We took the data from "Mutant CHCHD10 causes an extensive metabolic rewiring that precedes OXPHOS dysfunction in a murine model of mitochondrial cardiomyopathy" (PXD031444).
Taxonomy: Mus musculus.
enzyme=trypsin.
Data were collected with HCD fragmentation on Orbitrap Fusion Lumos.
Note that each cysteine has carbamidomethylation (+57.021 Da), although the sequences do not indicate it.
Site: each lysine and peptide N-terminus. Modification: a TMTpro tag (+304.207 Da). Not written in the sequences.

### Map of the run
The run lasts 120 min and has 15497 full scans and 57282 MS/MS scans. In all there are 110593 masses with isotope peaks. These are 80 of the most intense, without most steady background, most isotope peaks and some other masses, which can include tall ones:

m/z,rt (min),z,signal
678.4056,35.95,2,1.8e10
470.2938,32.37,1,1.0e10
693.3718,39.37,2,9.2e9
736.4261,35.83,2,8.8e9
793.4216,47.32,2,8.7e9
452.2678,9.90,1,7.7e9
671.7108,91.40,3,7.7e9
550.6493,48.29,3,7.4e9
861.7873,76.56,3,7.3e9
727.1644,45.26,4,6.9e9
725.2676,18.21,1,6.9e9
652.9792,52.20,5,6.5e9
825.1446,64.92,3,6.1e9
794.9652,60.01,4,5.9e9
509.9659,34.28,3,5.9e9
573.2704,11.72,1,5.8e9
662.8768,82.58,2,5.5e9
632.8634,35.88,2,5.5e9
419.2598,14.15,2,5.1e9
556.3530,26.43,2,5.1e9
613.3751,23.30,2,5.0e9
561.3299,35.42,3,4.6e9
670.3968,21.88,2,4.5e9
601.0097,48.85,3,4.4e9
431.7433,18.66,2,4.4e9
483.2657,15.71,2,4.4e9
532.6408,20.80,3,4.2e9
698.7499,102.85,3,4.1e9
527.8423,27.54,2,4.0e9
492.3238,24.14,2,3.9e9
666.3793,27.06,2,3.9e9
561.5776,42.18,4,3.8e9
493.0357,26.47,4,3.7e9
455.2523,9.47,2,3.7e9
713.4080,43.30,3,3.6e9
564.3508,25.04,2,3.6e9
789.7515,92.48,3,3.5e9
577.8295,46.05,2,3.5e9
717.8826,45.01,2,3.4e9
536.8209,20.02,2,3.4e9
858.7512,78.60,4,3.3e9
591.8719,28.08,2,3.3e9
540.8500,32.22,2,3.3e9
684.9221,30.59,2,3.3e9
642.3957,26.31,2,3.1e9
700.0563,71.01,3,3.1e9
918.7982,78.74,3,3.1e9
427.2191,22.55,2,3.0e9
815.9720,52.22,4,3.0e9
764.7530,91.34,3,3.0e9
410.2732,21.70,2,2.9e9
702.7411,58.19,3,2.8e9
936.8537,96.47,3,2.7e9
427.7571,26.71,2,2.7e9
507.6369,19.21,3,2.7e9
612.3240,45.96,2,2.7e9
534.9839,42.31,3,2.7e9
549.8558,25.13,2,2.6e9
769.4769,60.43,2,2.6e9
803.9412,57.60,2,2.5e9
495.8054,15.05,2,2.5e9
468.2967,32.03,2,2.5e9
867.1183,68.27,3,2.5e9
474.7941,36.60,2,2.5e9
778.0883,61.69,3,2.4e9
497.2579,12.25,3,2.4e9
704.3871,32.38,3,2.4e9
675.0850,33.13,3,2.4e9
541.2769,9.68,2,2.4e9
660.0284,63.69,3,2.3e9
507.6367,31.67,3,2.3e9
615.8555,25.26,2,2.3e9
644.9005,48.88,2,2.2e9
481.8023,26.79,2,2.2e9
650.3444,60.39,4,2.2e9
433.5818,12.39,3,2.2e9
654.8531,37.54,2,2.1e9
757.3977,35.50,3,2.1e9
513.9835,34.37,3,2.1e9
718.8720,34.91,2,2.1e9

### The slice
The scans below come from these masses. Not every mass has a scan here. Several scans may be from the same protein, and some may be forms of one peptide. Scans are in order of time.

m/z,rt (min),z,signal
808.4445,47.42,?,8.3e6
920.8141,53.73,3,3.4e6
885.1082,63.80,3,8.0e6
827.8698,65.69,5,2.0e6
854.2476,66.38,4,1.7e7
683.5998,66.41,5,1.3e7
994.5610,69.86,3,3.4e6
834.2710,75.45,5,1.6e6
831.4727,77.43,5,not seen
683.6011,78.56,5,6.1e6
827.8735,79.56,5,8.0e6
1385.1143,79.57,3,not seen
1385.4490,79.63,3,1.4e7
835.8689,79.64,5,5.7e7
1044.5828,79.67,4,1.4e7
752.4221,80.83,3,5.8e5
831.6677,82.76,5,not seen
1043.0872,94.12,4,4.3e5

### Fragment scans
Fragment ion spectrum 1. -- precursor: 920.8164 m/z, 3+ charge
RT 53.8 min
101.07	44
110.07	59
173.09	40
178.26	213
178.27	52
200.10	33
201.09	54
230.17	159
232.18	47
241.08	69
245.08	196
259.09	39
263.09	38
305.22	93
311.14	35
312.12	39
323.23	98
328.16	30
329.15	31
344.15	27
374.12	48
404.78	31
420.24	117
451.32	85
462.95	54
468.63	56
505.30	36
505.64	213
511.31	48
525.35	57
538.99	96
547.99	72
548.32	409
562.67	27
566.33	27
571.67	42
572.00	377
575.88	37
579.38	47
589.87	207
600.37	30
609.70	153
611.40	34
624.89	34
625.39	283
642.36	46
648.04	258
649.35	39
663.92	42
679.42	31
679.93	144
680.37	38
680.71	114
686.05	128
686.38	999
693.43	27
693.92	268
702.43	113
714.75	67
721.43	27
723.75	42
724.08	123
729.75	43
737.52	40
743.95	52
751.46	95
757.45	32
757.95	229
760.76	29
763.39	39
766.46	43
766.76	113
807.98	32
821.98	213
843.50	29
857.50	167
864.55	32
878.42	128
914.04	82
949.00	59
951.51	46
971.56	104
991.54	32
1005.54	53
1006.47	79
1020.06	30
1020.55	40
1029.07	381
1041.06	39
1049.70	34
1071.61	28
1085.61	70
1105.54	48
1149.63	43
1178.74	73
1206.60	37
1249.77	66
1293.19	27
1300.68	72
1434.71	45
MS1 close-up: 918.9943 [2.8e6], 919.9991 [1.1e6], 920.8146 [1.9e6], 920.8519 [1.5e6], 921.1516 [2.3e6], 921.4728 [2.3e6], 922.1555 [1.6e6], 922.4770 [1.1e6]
Leading candidate: KALQEAHQQALDDLQAEED (0.99)
Protein: Myosin-6 (Myh6, Q02566) (or a close relative)
Annotated peaks: 101.07 [Q immonium] | 110.07 [H immonium] | 245.08 [y2-H2O] | 263.09 [y2] | 305.22 [cleaved tag] | 311.14 [int(QEA-H2O)] | 328.16 [int(QQA)] | 329.15 [int(QEA)] | 344.15 [int(LDD)] | 374.12 [y3-H2O] | 404.78 [b2^2] | 525.35 [b4^2] | 589.87 [b5^2] | 625.39 [b6^2] | 693.92 [b7^2] | 737.52 [b1] | 757.95 [b8^2] | 821.98 [b9^2] | 857.50 [b10^2] | 914.04 [b11^2] | 971.56 [b12^2] | 1020.06 [b13-H2O^2] | 1020.55 [b13-NH3^2] | 1029.07 [b13^2] | 1049.70 [b4] | 1085.61 [b14^2] | 1149.63 [b15^2] | 1178.74 [b5] | 1249.77 [b6]

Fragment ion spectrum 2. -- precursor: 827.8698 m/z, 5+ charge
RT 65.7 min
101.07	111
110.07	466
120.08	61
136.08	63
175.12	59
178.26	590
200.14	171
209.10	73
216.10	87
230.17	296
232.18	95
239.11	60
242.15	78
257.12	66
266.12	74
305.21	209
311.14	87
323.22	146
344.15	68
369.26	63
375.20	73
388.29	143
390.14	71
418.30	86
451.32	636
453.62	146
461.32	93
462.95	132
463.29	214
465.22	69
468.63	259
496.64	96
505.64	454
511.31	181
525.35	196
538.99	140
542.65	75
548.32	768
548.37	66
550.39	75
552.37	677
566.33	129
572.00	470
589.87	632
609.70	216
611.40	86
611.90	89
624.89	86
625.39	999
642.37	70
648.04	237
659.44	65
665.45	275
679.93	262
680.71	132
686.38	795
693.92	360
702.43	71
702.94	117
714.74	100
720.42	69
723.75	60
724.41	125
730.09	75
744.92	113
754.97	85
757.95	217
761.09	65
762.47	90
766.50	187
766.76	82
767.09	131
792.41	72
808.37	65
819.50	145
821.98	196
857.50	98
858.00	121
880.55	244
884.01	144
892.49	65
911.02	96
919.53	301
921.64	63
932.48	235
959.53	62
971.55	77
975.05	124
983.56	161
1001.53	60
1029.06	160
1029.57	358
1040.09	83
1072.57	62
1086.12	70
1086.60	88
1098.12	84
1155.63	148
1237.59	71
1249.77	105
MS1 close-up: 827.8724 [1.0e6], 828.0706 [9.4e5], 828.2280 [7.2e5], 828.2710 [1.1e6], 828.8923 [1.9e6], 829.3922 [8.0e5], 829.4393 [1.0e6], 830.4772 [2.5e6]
Against scan 1, the neutral mass is about 1374.89 Da heavier. Shared peaks include scan 1's b6, b6^2, b7^2, b8^2, b9^2, b10^2, b12^2 and b13^2.
Leading candidate: KALQEAHQQALDDLQAEED[Dehydrated]KVNTLTK (0.65) / KALQEAHQQALDDLQAEE[Dehydrated]DKVNTLTK (0.15) / KALQEAHQQALDDLQAE[Dehydrated]EDKVNTLTK (0.10)
The doubt is over which residue is modified.
Protein: Myosin-6 (Myh6, Q02566) (or a close relative)
Annotated peaks for the leading candidate: 101.07 [Q immonium] | 110.07 [H immonium] | 209.10 [int(AH)] | 216.10 [int(NT)] | 242.15 [int(LQ)] | 257.12 [int(QQ)] | 266.12 [int(HQ)] | 305.21 [cleaved tag] | 344.15 [int(LDD)] | 369.26 [b1^2] | 451.32 [y1] | 461.32 [b3^2] | 462.95 [b7^3] | 463.29 [b7^3 M+1] | 465.22 [int(AHQQ)] | 505.64 [b8^3] | 525.35 [b4^2] | 548.32 [b9^3] | 552.37 [y2] | 572.00 [b10^3] | 589.87 [b5^2] | 609.70 [b11^3] | 625.39 [b6^2] | 648.04 [b12^3] | 665.45 [y3] | 686.38 [b13^3] | 693.92 [b7^2] | 754.97 [y8^2] | 757.95 [b8^2] | 766.50 [y4] | 766.76 [b15^3] | 767.09 [b15^3 M+1] | 819.50 [y9^2] | 821.98 [b9^2] | 857.50 [b10^2] | 858.00 [b10^2 M+1] | 880.55 [y5] | 884.01 [y10^2] | 911.02 [y11-NH3^2] | 919.53 [y11^2] | 921.64 [b3] | 971.55 [b12^2] | 975.05 [y12-NH3^2] | 983.56 [y12^2] | 1029.06 [b13^2] | 1029.57 [b13^2 M+1] | 1040.09 [y13^2] | 1249.77 [b6]

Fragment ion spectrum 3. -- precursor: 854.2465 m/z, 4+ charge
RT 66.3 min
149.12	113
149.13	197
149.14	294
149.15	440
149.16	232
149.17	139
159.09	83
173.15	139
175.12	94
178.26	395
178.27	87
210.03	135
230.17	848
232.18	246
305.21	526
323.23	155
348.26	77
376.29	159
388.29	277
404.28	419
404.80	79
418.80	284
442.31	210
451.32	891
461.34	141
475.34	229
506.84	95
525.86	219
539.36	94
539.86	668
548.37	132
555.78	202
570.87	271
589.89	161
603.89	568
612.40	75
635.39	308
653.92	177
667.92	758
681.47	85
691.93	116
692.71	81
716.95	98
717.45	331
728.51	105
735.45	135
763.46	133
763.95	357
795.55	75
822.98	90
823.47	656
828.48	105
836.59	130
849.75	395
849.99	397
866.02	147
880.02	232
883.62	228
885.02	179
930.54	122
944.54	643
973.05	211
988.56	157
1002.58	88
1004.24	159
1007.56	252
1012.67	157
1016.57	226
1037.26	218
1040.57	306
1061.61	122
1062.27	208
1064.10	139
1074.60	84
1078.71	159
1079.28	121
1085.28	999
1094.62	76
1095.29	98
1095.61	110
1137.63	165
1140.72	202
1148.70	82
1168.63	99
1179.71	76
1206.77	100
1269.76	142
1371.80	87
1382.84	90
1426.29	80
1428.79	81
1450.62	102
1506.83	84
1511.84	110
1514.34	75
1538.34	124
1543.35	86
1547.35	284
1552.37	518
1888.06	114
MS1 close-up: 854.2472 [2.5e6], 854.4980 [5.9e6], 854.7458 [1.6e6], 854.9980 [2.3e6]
Leading candidate: VKLEQQVD[Dehydrated]DLEGSLEQEKK (0.45) / VKLEQQVDD[Dehydrated]LEGSLEQEKK (0.45)
The doubt is over which residue is modified.
Protein: Myosin-6 (Myh6, Q02566) (or a close relative)
Annotated peaks for the leading candidate: 305.21 [cleaved tag] | 376.29 [a1] | 404.28 [b1] | 418.80 [b2^2] | 442.31 [y2^2] | 451.32 [y1] | 475.34 [b3^2] | 506.84 [y3^2] | 539.86 [b4^2] | 570.87 [y4^2] | 603.89 [b5^2] | 635.39 [y5^2] | 667.92 [b6^2] | 691.93 [y6^2] | 717.45 [b7^2] | 735.45 [y7^2] | 763.95 [y8^2] | 823.47 [b9^2] | 828.48 [y9^2] | 836.59 [b2] | 849.75 [prec-H2O^4] | 849.99 [prec-NH3^4] | 880.02 [b10^2] | 883.62 [y2] | 885.02 [y10^2] | 944.54 [b11^2] | 973.05 [b12^2] | 988.56 [b18^3] | 1004.24 [y18^3] | 1007.56 [b13-H2O^2] | 1012.67 [y3] | 1016.57 [b13^2] | 1040.57 [y13^2] | 1064.10 [b14-H2O^2] | 1078.71 [b4] | 1095.61 [y14-H2O^2] | 1137.63 [b15^2] | 1140.72 [y4] | 1168.63 [y15^2] | 1206.77 [b5] | 1269.76 [y5] | 1382.84 [y6] | 1888.06 [b11]

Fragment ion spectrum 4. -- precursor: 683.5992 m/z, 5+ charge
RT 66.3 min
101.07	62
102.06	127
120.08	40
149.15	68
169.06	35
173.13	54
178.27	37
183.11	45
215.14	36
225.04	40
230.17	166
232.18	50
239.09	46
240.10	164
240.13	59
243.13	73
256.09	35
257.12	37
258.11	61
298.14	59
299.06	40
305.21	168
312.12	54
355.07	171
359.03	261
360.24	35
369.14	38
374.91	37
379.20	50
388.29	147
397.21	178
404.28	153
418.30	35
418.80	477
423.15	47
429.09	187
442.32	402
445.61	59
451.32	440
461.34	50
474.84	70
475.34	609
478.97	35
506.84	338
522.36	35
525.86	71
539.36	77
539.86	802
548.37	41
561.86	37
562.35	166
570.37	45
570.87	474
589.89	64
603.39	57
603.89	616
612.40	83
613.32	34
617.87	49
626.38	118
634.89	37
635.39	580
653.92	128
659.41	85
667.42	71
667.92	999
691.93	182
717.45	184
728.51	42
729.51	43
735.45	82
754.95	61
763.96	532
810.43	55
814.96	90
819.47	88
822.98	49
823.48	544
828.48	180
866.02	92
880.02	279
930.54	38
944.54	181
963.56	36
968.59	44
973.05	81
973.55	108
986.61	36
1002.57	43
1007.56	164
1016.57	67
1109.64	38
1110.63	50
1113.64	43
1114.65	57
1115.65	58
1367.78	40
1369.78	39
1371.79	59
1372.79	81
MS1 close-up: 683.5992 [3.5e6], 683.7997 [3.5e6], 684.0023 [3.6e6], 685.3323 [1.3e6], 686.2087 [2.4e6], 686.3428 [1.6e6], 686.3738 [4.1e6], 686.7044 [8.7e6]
Leading candidate: VKLEQQVD[Dehydrated]DLEGSLEQEKK (0.45) / VKLEQQVDD[Dehydrated]LEGSLEQEKK (0.45)
The doubt is over which residue is modified.
Protein: Myosin-6 (Myh6, Q02566) (or a close relative)
Annotated peaks for the leading candidate: 101.07 [Q immonium] | 102.06 [E immonium] | 215.14 [int(LE-CO)] | 240.10 [int(EQ-H2O)] | 243.13 [int(LE)] | 257.12 [int(QQ)] | 258.11 [int(EQ)] | 305.21 [cleaved tag] | 312.12 [int(VD[Dehydrated]D)] | 404.28 [b1] | 418.80 [b2^2] | 442.32 [y2^2] | 451.32 [y1] | 475.34 [b3^2] | 506.84 [y3^2] | 539.86 [b4^2] | 561.86 [y4-H2O^2] | 562.35 [y4-NH3^2] | 570.87 [y4^2] | 603.89 [b5^2] | 626.38 [y5-H2O^2] | 635.39 [y5^2] | 659.41 [b6-NH3^2] | 667.92 [b6^2] | 691.93 [y6^2] | 717.45 [b7^2] | 735.45 [y7^2] | 754.95 [y8-H2O^2] | 763.96 [y8^2] | 814.96 [b9-NH3^2] | 819.47 [y9-H2O^2] | 823.48 [b9^2] | 828.48 [y9^2] | 880.02 [b10^2] | 944.54 [b11^2] | 973.05 [b12^2] | 973.55 [b12^2 M+1] | 1007.56 [b13-H2O^2] | 1016.57 [b13^2]

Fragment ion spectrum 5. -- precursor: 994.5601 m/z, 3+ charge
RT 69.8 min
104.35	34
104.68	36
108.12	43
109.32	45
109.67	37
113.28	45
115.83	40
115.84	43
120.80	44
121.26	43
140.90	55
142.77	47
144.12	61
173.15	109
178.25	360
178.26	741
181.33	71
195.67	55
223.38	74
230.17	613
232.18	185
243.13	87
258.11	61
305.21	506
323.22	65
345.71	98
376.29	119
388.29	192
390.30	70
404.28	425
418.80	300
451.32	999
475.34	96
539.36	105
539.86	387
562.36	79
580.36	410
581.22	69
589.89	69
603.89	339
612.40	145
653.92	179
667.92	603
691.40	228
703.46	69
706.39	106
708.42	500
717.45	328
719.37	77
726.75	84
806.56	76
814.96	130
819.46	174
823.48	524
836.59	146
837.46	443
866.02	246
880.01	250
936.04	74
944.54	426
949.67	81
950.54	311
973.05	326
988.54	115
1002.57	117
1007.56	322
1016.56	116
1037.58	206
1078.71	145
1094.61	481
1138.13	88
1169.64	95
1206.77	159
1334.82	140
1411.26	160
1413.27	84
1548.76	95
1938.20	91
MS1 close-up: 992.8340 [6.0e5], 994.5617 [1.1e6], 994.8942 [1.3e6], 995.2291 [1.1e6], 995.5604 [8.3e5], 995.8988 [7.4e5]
Leading candidate: VKLEQQVD[Dehydrated]DLEGSLEQEK (0.45) / VKLEQQVDD[Dehydrated]LEGSLEQEK (0.45)
The doubt is over which residue is modified.
Protein: Myosin-6 (Myh6, Q02566) (or a close relative)
Annotated peaks for the leading candidate: 243.13 [int(LE)] | 258.11 [int(EQ)] | 305.21 [cleaved tag] | 345.71 [y3-H2O^2] | 376.29 [a1] | 404.28 [b1] | 418.80 [b2^2] | 451.32 [y1] | 475.34 [b3^2] | 539.86 [b4^2] | 562.36 [y2-H2O] | 580.36 [y2] | 603.89 [b5^2] | 667.92 [b6^2] | 691.40 [y3-NH3] | 708.42 [y3] | 717.45 [b7^2] | 814.96 [b9-NH3^2] | 819.46 [y4-H2O] | 823.48 [b9^2] | 836.59 [b2] | 837.46 [y4] | 880.01 [b10^2] | 936.04 [b11-NH3^2] | 944.54 [b11^2] | 949.67 [b3] | 950.54 [y5] | 973.05 [b12^2] | 988.54 [prec-H2O^3] | 1007.56 [b13-H2O^2] | 1016.56 [b13^2] | 1037.58 [y6] | 1078.71 [b4] | 1094.61 [y7] | 1206.77 [b5] | 1334.82 [b6] | 1548.76 [y11]

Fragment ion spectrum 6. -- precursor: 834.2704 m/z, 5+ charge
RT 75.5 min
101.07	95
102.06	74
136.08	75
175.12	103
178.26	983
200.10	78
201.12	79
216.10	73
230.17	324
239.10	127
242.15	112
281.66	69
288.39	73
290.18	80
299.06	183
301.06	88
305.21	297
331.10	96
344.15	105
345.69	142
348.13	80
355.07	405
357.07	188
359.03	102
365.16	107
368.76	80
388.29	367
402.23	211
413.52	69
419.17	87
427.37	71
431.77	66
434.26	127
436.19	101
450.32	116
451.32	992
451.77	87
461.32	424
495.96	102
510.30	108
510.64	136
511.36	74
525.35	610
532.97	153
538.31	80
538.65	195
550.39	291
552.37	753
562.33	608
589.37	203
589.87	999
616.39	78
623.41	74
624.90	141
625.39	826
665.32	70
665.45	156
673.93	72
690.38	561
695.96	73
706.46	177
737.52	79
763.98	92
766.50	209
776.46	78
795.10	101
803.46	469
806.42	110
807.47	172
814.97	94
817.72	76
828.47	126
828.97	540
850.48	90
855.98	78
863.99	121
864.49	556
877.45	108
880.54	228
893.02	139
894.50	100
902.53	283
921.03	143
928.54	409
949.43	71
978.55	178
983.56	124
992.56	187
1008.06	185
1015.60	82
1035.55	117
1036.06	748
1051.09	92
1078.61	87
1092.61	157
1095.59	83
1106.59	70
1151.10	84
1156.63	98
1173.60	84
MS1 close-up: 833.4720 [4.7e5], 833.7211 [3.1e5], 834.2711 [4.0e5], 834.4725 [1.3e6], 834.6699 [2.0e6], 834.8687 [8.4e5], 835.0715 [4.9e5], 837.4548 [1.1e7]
Leading candidate: unidentified

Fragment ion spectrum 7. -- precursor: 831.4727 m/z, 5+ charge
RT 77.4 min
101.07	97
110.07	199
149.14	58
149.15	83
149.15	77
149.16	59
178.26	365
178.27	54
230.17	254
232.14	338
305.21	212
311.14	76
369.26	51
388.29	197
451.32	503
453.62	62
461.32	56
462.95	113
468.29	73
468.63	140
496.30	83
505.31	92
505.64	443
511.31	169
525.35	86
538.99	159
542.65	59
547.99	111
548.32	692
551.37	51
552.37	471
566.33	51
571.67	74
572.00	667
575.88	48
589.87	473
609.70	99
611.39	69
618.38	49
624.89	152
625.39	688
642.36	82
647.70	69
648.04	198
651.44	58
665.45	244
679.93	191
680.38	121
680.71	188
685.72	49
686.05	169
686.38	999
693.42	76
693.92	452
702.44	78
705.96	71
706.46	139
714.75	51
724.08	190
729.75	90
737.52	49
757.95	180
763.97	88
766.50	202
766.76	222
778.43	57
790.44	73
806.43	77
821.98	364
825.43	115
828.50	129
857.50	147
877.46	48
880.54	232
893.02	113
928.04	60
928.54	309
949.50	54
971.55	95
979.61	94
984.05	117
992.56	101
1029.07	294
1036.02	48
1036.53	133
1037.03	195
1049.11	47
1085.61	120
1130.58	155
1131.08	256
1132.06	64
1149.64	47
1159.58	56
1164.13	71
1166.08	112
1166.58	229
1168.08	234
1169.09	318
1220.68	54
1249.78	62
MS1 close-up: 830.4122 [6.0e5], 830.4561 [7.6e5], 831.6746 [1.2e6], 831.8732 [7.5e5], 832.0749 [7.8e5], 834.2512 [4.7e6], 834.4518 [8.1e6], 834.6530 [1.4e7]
Compared with scan 1, this peptide measures about 1392.90 Da heavier. Shared peaks include that scan's b7^2, b8^2, b9^2, b10^2, b12^2, b13^2, b14^2 and b15^2.
Leading candidate: KALQEAHQQALDDLQAEEDKVNTLTK (0.99)
Protein: Myosin-6 (Myh6, Q02566) (or a close relative)
Annotated peaks: 101.07 [Q immonium] | 110.07 [H immonium] | 305.21 [cleaved tag] | 369.26 [b1^2] | 451.32 [y1] | 461.32 [b3^2] | 462.95 [b7^3] | 505.64 [b8^3] | 525.35 [b4^2] | 548.32 [b9^3] | 552.37 [y2] | 572.00 [b10^3] | 589.87 [b5^2] | 609.70 [b11^3] | 625.39 [b6^2] | 648.04 [b12^3] | 665.45 [y3] | 686.38 [b13^3] | 693.92 [b7^2] | 706.46 [y7^2] | 724.08 [b14^3] | 737.52 [b1] | 757.95 [b8^2] | 763.97 [y8^2] | 766.50 [y4] | 766.76 [b15^3] | 790.44 [b16^3] | 821.98 [b9^2] | 828.50 [y9^2] | 857.50 [b10^2] | 880.54 [y5] | 893.02 [y10^2] | 928.54 [y11^2] | 971.55 [b12^2] | 979.61 [y6] | 984.05 [y12-NH3^2] | 992.56 [y12^2] | 1029.07 [b13^2] | 1049.11 [y13^2] | 1085.61 [b14^2] | 1149.64 [b15^2] | 1164.13 [y15^2] | 1220.68 [y16^2] | 1249.78 [b6]

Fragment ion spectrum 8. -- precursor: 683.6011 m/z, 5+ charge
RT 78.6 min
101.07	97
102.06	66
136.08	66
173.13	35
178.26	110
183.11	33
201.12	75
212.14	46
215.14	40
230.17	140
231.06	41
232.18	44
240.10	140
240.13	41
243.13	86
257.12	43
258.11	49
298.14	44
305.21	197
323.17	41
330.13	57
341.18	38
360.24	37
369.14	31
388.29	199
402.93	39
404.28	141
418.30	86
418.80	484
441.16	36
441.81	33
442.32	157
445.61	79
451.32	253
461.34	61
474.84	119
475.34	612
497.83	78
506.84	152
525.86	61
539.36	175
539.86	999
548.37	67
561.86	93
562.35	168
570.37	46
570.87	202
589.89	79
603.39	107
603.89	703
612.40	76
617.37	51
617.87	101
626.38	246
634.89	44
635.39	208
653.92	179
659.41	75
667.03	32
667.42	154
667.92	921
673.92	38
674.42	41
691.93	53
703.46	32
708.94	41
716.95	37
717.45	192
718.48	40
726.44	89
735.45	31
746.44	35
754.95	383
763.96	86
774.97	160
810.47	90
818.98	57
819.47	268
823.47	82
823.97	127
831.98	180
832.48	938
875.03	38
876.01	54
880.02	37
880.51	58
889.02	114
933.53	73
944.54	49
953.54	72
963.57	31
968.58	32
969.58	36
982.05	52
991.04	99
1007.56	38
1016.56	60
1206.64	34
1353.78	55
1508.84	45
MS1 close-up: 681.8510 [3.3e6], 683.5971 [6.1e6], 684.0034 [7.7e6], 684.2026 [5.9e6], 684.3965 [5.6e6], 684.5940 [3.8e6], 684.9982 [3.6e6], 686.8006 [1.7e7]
Leading candidate: VKLEQQVDDLEGS[Dehydrated]LEQEKK (0.65) / VKLEQQVDDLE[Dehydrated]GSLEQEKK (0.15)
The doubt is over which residue is modified.
Protein: Myosin-6 (Myh6, Q02566) (or a close relative)
Annotated peaks for the leading candidate: 101.07 [Q immonium] | 102.06 [E immonium] | 183.11 [int(S[Dehydrated]L)] | 215.14 [int(LE-CO)] | 231.06 [int(DD)] | 240.10 [int(EQ-H2O)] | 240.13 [int(GS[Dehydrated]L)] | 243.13 [int(LE)] | 257.12 [int(QQ)] | 258.11 [int(EQ)] | 305.21 [cleaved tag] | 330.13 [int(VDD)] | 404.28 [b1] | 418.80 [b2^2] | 442.32 [y2^2] | 451.32 [y1] | 475.34 [b3^2] | 497.83 [y3-H2O^2] | 506.84 [y3^2] | 539.86 [b4^2] | 561.86 [y4-H2O^2] | 562.35 [y4-NH3^2] | 570.87 [y4^2] | 603.89 [b5^2] | 626.38 [y5-H2O^2] | 635.39 [y5^2] | 659.41 [b6-NH3^2] | 667.92 [b6^2] | 691.93 [y6^2] | 708.94 [b7-NH3^2] | 717.45 [b7^2] | 726.44 [y7^2] | 746.44 [y8-NH3^2] | 754.95 [y8^2] | 774.97 [b8^2] | 810.47 [y9-H2O^2] | 819.47 [y9^2] | 823.47 [b9-H2O^2] | 823.97 [b9-NH3^2] | 832.48 [b9^2] | 876.01 [y10^2] | 880.02 [b10-H2O^2] | 880.51 [b10-NH3^2] | 889.02 [b10^2] | 933.53 [y11^2] | 944.54 [b11-H2O^2] | 953.54 [b11^2] | 982.05 [b12^2] | 991.04 [y12^2] | 1007.56 [b13-H2O^2] | 1016.56 [b13^2]

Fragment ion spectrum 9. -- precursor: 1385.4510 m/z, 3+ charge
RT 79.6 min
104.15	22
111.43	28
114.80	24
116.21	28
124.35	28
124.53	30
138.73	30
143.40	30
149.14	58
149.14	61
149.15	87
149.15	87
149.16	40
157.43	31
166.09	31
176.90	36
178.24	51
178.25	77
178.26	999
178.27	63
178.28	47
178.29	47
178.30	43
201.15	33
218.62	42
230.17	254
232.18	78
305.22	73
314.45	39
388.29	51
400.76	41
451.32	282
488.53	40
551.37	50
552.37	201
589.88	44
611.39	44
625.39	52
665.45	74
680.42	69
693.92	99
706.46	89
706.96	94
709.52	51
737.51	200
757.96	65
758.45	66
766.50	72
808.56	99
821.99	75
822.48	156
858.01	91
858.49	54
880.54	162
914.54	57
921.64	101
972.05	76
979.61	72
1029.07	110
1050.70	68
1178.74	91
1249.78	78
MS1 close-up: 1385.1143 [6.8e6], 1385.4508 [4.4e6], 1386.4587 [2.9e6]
Leading candidate: KALQEAHQQALDDLQAEEDKVNTLTK selected as M+1 (0.85) / KALQEAHQQ[Deamidated]ALDDLQAEEDKVNTLTK (0.05)
A deamidated peptide is hard to tell from a heavier isotope of the unmodified one.
Protein: Myosin-6 (Myh6, Q02566) (or a close relative)
Annotated peaks for the leading candidate: 305.22 [cleaved tag] | 451.32 [y1] | 552.37 [y2] | 589.88 [b5^2] | 625.39 [b6^2] | 665.45 [y3] | 693.92 [b7^2] | 706.46 [y7^2] | 706.96 [y7^2 M+1] | 709.52 [a1] | 737.51 [b1] | 757.96 [b8^2] | 766.50 [y4] | 808.56 [b2] | 821.99 [b9^2] | 880.54 [y5] | 921.64 [b3] | 979.61 [y6] | 1029.07 [b13^2] | 1178.74 [b5] | 1249.78 [b6]

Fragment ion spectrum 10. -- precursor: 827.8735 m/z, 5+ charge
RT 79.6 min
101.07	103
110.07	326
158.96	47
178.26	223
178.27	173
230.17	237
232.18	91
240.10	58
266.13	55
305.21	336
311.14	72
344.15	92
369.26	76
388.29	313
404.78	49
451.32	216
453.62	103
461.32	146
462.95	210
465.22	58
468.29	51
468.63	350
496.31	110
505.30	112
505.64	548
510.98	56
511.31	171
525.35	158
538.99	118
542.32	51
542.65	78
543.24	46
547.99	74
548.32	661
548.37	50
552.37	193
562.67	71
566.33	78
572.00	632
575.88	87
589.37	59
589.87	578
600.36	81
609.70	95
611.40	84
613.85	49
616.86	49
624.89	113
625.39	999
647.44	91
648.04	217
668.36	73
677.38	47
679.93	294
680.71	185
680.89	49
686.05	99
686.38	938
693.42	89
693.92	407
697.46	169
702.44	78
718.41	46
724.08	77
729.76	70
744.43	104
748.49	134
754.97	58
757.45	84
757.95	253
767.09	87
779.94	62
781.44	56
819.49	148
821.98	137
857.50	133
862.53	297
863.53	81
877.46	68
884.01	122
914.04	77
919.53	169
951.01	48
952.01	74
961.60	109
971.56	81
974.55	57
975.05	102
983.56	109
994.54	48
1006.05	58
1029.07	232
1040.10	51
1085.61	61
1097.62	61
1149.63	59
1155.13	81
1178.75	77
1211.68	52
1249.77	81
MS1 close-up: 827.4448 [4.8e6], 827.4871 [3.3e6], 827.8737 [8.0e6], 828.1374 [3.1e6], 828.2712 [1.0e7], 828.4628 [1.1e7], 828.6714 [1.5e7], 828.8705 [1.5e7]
Relative to scan 7, this peptide measures about 18.00 Da lighter. The peaks in common include scan 7's b12^2, b12^3, b13^2, b13^3, b14^2, b14^3, y1 and y2. Shifted by that mass, divided by the ion's charge: that scan's y4 to 748.49, y5 to 862.53, y6 to 961.60, y7^2 to 697.46, y8^2 to 754.97.
Leading candidate: KALQEAHQQALDDLQAEEDKVNT[Dehydrated]LTK (0.75) / KALQEAHQQALDDLQAEEDKVNTLT[Dehydrated]K (0.05)
The doubt is over which residue is modified.
Protein: Myosin-6 (Myh6, Q02566) (or a close relative), if the peptide is right
Annotated peaks for the leading candidate: 101.07 [Q immonium] | 110.07 [H immonium] | 266.13 [int(HQ)] | 305.21 [cleaved tag] | 344.15 [int(LDD)] | 369.26 [b1^2] | 404.78 [b2^2] | 451.32 [y1] | 461.32 [b3^2] | 462.95 [b7^3] | 465.22 [int(AHQQ)] | 505.64 [b8^3] | 525.35 [b4^2] | 548.32 [b9^3] | 552.37 [y2] | 572.00 [b10^3] | 589.87 [b5^2] | 609.70 [b11^3] | 625.39 [b6^2] | 647.44 [y3-H2O] | 648.04 [b12^3] | 677.38 [int(EDK)] | 686.38 [b13^3] | 693.92 [b7^2] | 697.46 [y7^2] | 724.08 [b14^3] | 748.49 [y4] | 754.97 [y8^2] | 757.95 [b8^2] | 819.49 [y9^2] | 821.98 [b9^2] | 857.50 [b10^2] | 862.53 [y5] | 884.01 [y10^2] | 914.04 [b11^2] | 919.53 [y11^2] | 961.60 [y6] | 971.56 [b12^2] | 974.55 [y12-H2O^2] | 975.05 [y12-NH3^2] | 983.56 [y12^2] | 1029.07 [b13^2] | 1040.10 [y13^2] | 1085.61 [b14^2] | 1097.62 [y14^2] | 1155.13 [y15^2] | 1178.75 [b5] | 1211.68 [y16^2] | 1249.77 [b6]

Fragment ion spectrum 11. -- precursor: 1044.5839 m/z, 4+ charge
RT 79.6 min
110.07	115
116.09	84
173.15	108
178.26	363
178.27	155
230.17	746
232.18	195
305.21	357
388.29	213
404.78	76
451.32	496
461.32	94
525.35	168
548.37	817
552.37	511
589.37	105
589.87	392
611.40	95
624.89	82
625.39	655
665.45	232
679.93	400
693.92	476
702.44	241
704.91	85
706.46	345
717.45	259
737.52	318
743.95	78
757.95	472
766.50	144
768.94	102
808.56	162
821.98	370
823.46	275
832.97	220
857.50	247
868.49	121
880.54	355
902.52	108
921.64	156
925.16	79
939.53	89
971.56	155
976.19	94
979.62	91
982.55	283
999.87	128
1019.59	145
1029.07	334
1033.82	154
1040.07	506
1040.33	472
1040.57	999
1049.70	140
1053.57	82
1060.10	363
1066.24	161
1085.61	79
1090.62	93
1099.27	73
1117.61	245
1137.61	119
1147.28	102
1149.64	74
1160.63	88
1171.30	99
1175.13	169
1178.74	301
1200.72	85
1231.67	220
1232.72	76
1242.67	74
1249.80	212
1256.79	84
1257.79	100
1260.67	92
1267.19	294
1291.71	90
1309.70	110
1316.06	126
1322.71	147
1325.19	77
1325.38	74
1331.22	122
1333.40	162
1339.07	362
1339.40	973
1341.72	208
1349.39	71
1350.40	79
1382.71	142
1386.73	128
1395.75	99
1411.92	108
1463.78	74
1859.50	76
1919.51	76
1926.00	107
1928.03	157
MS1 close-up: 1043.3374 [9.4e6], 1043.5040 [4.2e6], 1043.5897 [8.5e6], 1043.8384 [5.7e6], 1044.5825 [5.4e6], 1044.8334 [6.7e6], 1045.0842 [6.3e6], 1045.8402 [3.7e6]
Compared with scan 7, the neutral mass is about 21.98 Da heavier. Shared peaks include scan 7's b15^2, y1, y2, y3, y4, y5, y6 and y7^2. Shifted by that mass, divided by the ion's charge: that scan's y11^2 to 939.53, y13^2 to 1060.10, y15^2 to 1175.13, y16^2 to 1231.67.
Leading candidate: KALQEAHQQALDDLQAEEDKVNTLTK + a sodium ion in place of a proton (+21.982 Da) (site open) (0.90)
Protein: Myosin-6 (Myh6, Q02566) (or a close relative)
Annotated peaks: 110.07 [H immonium] | 305.21 [cleaved tag] | 404.78 [b2^2] | 451.32 [y1] | 461.32 [b3^2] | 525.35 [b4^2] | 552.37 [y2] | 589.87 [b5^2] | 625.39 [b6^2] | 665.45 [y3] | 693.92 [b7^2] | 706.46 [y7^2] | 737.52 [b1] | 757.95 [b8^2] | 766.50 [y4] | 808.56 [b2] | 821.98 [b9^2] | 857.50 [b10^2] | 880.54 [y5] | 921.64 [b3] | 939.53 [y11^2] | 971.56 [b12^2] | 976.19 [y20^3] | 979.62 [y6] | 999.87 [y21^3] | 1029.07 [b13^2] | 1040.33 [prec-NH3^4] | 1049.70 [b4] | 1060.10 [y13^2] | 1066.24 [b20^3] | 1085.61 [b14^2] | 1099.27 [b21^3] | 1117.61 [y14^2] | 1149.64 [b15^2] | 1175.13 [y15^2] | 1178.74 [b5] | 1231.67 [y16^2] | 1260.67 [b17^2] | 1267.19 [y17^2] | 1322.71 [y18-NH3^2] | 1325.19 [b18^2] | 1331.22 [y18^2] | 1382.71 [b19^2] | 1386.73 [y19-NH3^2] | 1411.92 [y7] | 1463.78 [y20^2]

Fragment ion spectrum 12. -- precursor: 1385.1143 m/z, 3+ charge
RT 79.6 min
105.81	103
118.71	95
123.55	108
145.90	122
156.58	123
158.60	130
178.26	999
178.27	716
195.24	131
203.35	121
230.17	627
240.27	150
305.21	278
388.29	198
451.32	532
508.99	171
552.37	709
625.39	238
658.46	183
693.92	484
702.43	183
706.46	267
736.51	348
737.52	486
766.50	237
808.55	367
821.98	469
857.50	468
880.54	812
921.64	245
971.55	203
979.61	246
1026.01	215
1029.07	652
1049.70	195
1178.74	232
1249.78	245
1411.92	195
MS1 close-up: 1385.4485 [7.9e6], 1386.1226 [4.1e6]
The same neutral mass as scan 7, at another charge, but 2 min later. Shared peaks include that scan's b12^2, b13^2, y1, y2, y4, y5, y6 and y7^2.
Leading candidate: KALQEAHQQALDDLQAEEDKVNTLTK (0.99)
Protein: Myosin-6 (Myh6, Q02566) (or a close relative)
Annotated peaks: 305.21 [cleaved tag] | 451.32 [y1] | 552.37 [y2] | 625.39 [b6^2] | 693.92 [b7^2] | 706.46 [y7^2] | 737.52 [b1] | 766.50 [y4] | 808.55 [b2] | 821.98 [b9^2] | 857.50 [b10^2] | 880.54 [y5] | 921.64 [b3] | 971.55 [b12^2] | 979.61 [y6] | 1029.07 [b13^2] | 1049.70 [b4] | 1178.74 [b5] | 1249.78 [b6] | 1411.92 [y7]

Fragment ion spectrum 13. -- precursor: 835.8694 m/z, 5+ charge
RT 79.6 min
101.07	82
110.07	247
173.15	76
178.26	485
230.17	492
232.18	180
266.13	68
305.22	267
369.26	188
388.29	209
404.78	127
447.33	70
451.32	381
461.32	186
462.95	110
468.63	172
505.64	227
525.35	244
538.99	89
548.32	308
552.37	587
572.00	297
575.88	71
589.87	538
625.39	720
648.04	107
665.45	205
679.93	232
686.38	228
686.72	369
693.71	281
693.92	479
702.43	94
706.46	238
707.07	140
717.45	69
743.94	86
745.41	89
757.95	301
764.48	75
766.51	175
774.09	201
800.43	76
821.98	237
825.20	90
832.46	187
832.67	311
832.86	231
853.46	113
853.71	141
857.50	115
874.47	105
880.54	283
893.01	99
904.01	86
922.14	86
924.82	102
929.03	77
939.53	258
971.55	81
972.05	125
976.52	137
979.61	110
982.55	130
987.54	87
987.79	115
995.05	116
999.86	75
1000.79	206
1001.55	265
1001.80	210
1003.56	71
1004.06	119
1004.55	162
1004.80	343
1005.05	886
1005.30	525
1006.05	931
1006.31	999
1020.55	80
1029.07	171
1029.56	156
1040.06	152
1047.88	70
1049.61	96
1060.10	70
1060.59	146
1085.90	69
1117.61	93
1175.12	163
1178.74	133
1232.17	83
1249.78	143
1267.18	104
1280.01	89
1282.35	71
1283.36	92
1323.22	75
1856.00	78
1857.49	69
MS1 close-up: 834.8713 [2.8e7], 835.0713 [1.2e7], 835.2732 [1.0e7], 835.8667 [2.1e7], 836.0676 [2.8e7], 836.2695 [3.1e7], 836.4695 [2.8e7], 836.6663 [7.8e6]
Same neutral mass as scan 11, at another charge and at about the same time. A modification may sit on another residue here, which would move the fragments between the two sites. Recurring here: scan 11's y6, y7^2, y11^2, y13^2, y14^2, y15^2, y17^2 and y21^3.
Leading candidate: KALQEAHQQALDDLQAEEDKVNTLTK, carrying a sodium ion in place of a proton (+21.982 Da) at an undetermined site (0.90)
Protein: Myosin-6 (Myh6, Q02566) (or a close relative)
Annotated peaks: 101.07 [Q immonium] | 110.07 [H immonium] | 266.13 [int(HQ)] | 305.22 [cleaved tag] | 369.26 [b1^2] | 404.78 [b2^2] | 451.32 [y1] | 461.32 [b3^2] | 462.95 [b7^3] | 505.64 [b8^3] | 525.35 [b4^2] | 548.32 [b9^3] | 552.37 [y2] | 572.00 [b10^3] | 589.87 [b5^2] | 625.39 [b6^2] | 648.04 [b12^3] | 665.45 [y3] | 686.38 [b13^3] | 686.72 [b13^3 M+1] | 693.92 [b7^2] | 706.46 [y7^2] | 707.07 [y13^3] | 745.41 [y14^3] | 757.95 [b8^2] | 766.51 [y4] | 821.98 [b9^2] | 832.46 [prec-NH3^5] | 832.67 [prec-NH3^5 M+1] | 832.86 [prec-NH3^5 M+2] | 857.50 [b10^2] | 880.54 [y5] | 904.01 [y10^2] | 922.14 [b19^3] | 939.53 [y11^2] | 971.55 [b12^2] | 972.05 [b12^2 M+1] | 979.61 [y6] | 995.05 [y12-NH3^2] | 999.86 [y21^3] | 1003.56 [y12^2] | 1004.06 [y12^2 M+1] | 1004.55 [y12^2 M+2] | 1020.55 [b13-NH3^2] | 1029.07 [b13^2] | 1060.10 [y13^2] | 1117.61 [y14^2] | 1175.12 [y15^2] | 1178.74 [b5] | 1249.78 [b6] | 1267.18 [y17^2]

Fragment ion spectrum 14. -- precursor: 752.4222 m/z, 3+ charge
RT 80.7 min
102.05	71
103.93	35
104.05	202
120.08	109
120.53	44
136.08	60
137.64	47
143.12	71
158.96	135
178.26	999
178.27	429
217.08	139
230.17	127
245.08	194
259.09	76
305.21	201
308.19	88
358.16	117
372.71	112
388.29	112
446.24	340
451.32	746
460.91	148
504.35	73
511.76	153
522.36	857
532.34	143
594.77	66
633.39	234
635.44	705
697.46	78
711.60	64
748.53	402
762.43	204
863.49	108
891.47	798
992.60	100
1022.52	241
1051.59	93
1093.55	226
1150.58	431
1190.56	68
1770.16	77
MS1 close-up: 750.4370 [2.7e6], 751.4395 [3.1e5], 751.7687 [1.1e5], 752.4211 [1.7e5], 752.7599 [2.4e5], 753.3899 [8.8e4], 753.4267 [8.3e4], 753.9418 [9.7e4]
Leading candidate: NLTEEMAGLDEIIAK (0.99)
Protein: Myosin-6 (Myh6, Q02566)
Annotated peaks: 102.05 [E immonium] | 104.05 [M immonium] | 217.08 [int(DE-CO)] | 245.08 [int(DE)] | 259.09 [int(EE)] | 305.21 [cleaved tag] | 358.16 [int(LDE)] | 451.32 [y1] | 504.35 [a2] | 522.36 [y2] | 532.34 [b2] | 633.39 [b3] | 635.44 [y3] | 748.53 [y4] | 762.43 [b4] | 891.47 [b5] | 992.60 [y6] | 1022.52 [b6] | 1093.55 [b7] | 1150.58 [b8]

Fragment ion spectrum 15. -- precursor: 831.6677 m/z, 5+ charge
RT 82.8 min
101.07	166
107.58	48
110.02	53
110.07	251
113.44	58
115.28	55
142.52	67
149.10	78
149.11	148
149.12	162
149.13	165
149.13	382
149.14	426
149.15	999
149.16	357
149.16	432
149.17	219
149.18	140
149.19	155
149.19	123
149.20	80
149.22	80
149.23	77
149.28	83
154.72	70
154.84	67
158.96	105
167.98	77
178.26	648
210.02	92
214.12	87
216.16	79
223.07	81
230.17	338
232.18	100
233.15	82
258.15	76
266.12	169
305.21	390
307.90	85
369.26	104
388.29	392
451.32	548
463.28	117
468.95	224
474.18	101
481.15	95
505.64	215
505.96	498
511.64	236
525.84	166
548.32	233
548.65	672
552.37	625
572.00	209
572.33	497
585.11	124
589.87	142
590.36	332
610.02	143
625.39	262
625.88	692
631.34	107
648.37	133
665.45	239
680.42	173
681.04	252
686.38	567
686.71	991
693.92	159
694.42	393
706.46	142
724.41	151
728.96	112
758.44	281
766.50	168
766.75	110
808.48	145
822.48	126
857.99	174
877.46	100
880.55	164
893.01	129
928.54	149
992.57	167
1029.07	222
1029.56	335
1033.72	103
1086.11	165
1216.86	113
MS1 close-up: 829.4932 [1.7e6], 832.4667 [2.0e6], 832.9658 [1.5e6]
Compared with scan 7, this peptide measures about 0.97 Da heavier. Shared peaks include that scan's y2, y3, y4, y5, y7^2, y10^2, y11^2 and y12^2. Shifted by that mass, divided by the ion's charge: that scan's b4^2 to 525.84, b5^2 to 590.36, b6^2 to 625.88, b7^2 to 694.42, b7^3 to 463.28.
Leading candidate: KALQ[Deamidated]EAHQQALDDLQAEEDKVNTLTK (0.95)
Protein: Myosin-6 (Myh6, Q02566) (or a close relative)
Annotated peaks: 101.07 [Q immonium] | 110.07 [H immonium] | 214.12 [int(VN)] | 266.12 [int(HQ)] | 305.21 [cleaved tag] | 369.26 [b1^2] | 451.32 [y1] | 463.28 [b7^3] | 505.96 [b8^3] | 525.84 [b4^2] | 548.65 [b9^3] | 552.37 [y2] | 572.33 [b10^3] | 590.36 [b5^2] | 610.02 [b11^3] | 625.88 [b6^2] | 648.37 [b12^3] | 665.45 [y3] | 686.71 [b13^3] | 694.42 [b7^2] | 706.46 [y7^2] | 724.41 [b14^3] | 758.44 [b8^2] | 766.50 [y4] | 822.48 [b9^2] | 857.99 [b10^2] | 880.55 [y5] | 893.01 [y10^2] | 928.54 [y11^2] | 992.57 [y12^2] | 1029.56 [b13^2] | 1086.11 [b14^2]

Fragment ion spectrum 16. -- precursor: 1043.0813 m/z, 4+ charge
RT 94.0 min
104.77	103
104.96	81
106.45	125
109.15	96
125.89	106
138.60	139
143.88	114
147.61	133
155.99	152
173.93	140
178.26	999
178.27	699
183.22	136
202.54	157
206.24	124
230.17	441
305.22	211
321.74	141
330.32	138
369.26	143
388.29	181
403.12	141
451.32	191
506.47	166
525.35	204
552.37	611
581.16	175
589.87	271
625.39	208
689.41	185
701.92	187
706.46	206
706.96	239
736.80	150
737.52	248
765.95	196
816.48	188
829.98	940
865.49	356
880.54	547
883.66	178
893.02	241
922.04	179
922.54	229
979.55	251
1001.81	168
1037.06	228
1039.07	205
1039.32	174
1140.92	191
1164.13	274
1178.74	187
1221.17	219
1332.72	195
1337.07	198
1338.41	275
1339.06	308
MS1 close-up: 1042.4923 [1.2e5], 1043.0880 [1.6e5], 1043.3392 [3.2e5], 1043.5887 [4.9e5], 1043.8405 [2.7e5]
Against scan 7, the neutral mass is about 15.97 Da heavier. The peaks in common include scan 7's b5^2, b6^2, y1, y2, y5, y7^2, y10^2 and y15^2. Moved by the same mass, divided by the ion's charge: scan 7's b7^2 to 701.92, b8^2 to 765.95, b9^2 to 829.98, b10^2 to 865.49, b12^2 to 979.55.
Leading candidate: KALQEAH[Oxidation]QQALDDLQAEEDKVNTLTK (0.90)
Protein: Myosin-6 (Myh6, Q02566) (or a close relative)
Annotated peaks: 305.22 [cleaved tag] | 369.26 [b1^2] | 451.32 [y1] | 525.35 [b4^2] | 552.37 [y2] | 589.87 [b5^2] | 625.39 [b6^2] | 701.92 [b7^2] | 706.46 [y7^2] | 706.96 [y7^2 M+1] | 737.52 [b1] | 765.95 [b8^2] | 829.98 [b9^2] | 865.49 [b10^2] | 880.54 [y5] | 893.02 [y10^2] | 922.04 [b11^2] | 922.54 [b11^2 M+1] | 979.55 [b12^2] | 1037.06 [b13^2] | 1164.13 [y15^2] | 1178.74 [b5]

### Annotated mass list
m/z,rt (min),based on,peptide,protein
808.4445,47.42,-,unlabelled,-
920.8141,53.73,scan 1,KALQEAHQQALDDLQAEED,Myh6 (or a close relative)
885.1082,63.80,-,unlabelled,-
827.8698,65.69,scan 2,KALQEAHQQALDDLQAEED[Dehydrated]KVNTLTK (site uncertain),Myh6 (or a close relative)
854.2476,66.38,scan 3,VKLEQQVD[Dehydrated]DLEGSLEQEKK (site uncertain),Myh6 (or a close relative)
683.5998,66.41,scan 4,VKLEQQVD[Dehydrated]DLEGSLEQEKK (site uncertain),Myh6 (or a close relative)
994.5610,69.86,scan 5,VKLEQQVD[Dehydrated]DLEGSLEQEK (site uncertain),Myh6 (or a close relative)
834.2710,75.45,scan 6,unlabelled,-
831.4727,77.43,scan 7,KALQEAHQQALDDLQAEEDKVNTLTK,Myh6 (or a close relative)
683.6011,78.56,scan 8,VKLEQQVDDLEGS[Dehydrated]LEQEKK (site uncertain),Myh6 (or a close relative)
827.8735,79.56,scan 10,KALQEAHQQALDDLQAEEDKVNT[Dehydrated]LTK (uncertain),"Myh6 (or a close relative), if the peptide is right"
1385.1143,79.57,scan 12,KALQEAHQQALDDLQAEEDKVNTLTK,Myh6 (or a close relative)
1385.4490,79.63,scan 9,KALQEAHQQALDDLQAEEDKVNTLTK selected as M+1,Myh6 (or a close relative)
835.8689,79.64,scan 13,KALQEAHQQALDDLQAEEDKVNTLTK with a sodium ion in place of a proton (+21.982 Da); the site is not settled,Myh6 (or a close relative)
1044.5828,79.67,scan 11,KALQEAHQQALDDLQAEEDKVNTLTK with a sodium ion in place of a proton (+21.982 Da); the site is not settled,Myh6 (or a close relative)
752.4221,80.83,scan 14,NLTEEMAGLDEIIAK,Myh6
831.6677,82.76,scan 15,KALQ[Deamidated]EAHQQALDDLQAEEDKVNTLTK,Myh6 (or a close relative)
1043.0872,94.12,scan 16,KALQEAH[Oxidation]QQALDDLQAEEDKVNTLTK,Myh6 (or a close relative)

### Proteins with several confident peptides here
- Scans 1, 2, 3, 4, 5, 7, 8, 9, 11, 12, 13, 14, 15 and 16: 5 peptides of Myosin-6 (Myh6, Q02566). These scans cover residues 979-993, 999-1024 and 1027-1045 of its 1938 residues. 4 of the peptides could also come from a close relative. Scan 10 may belong here too.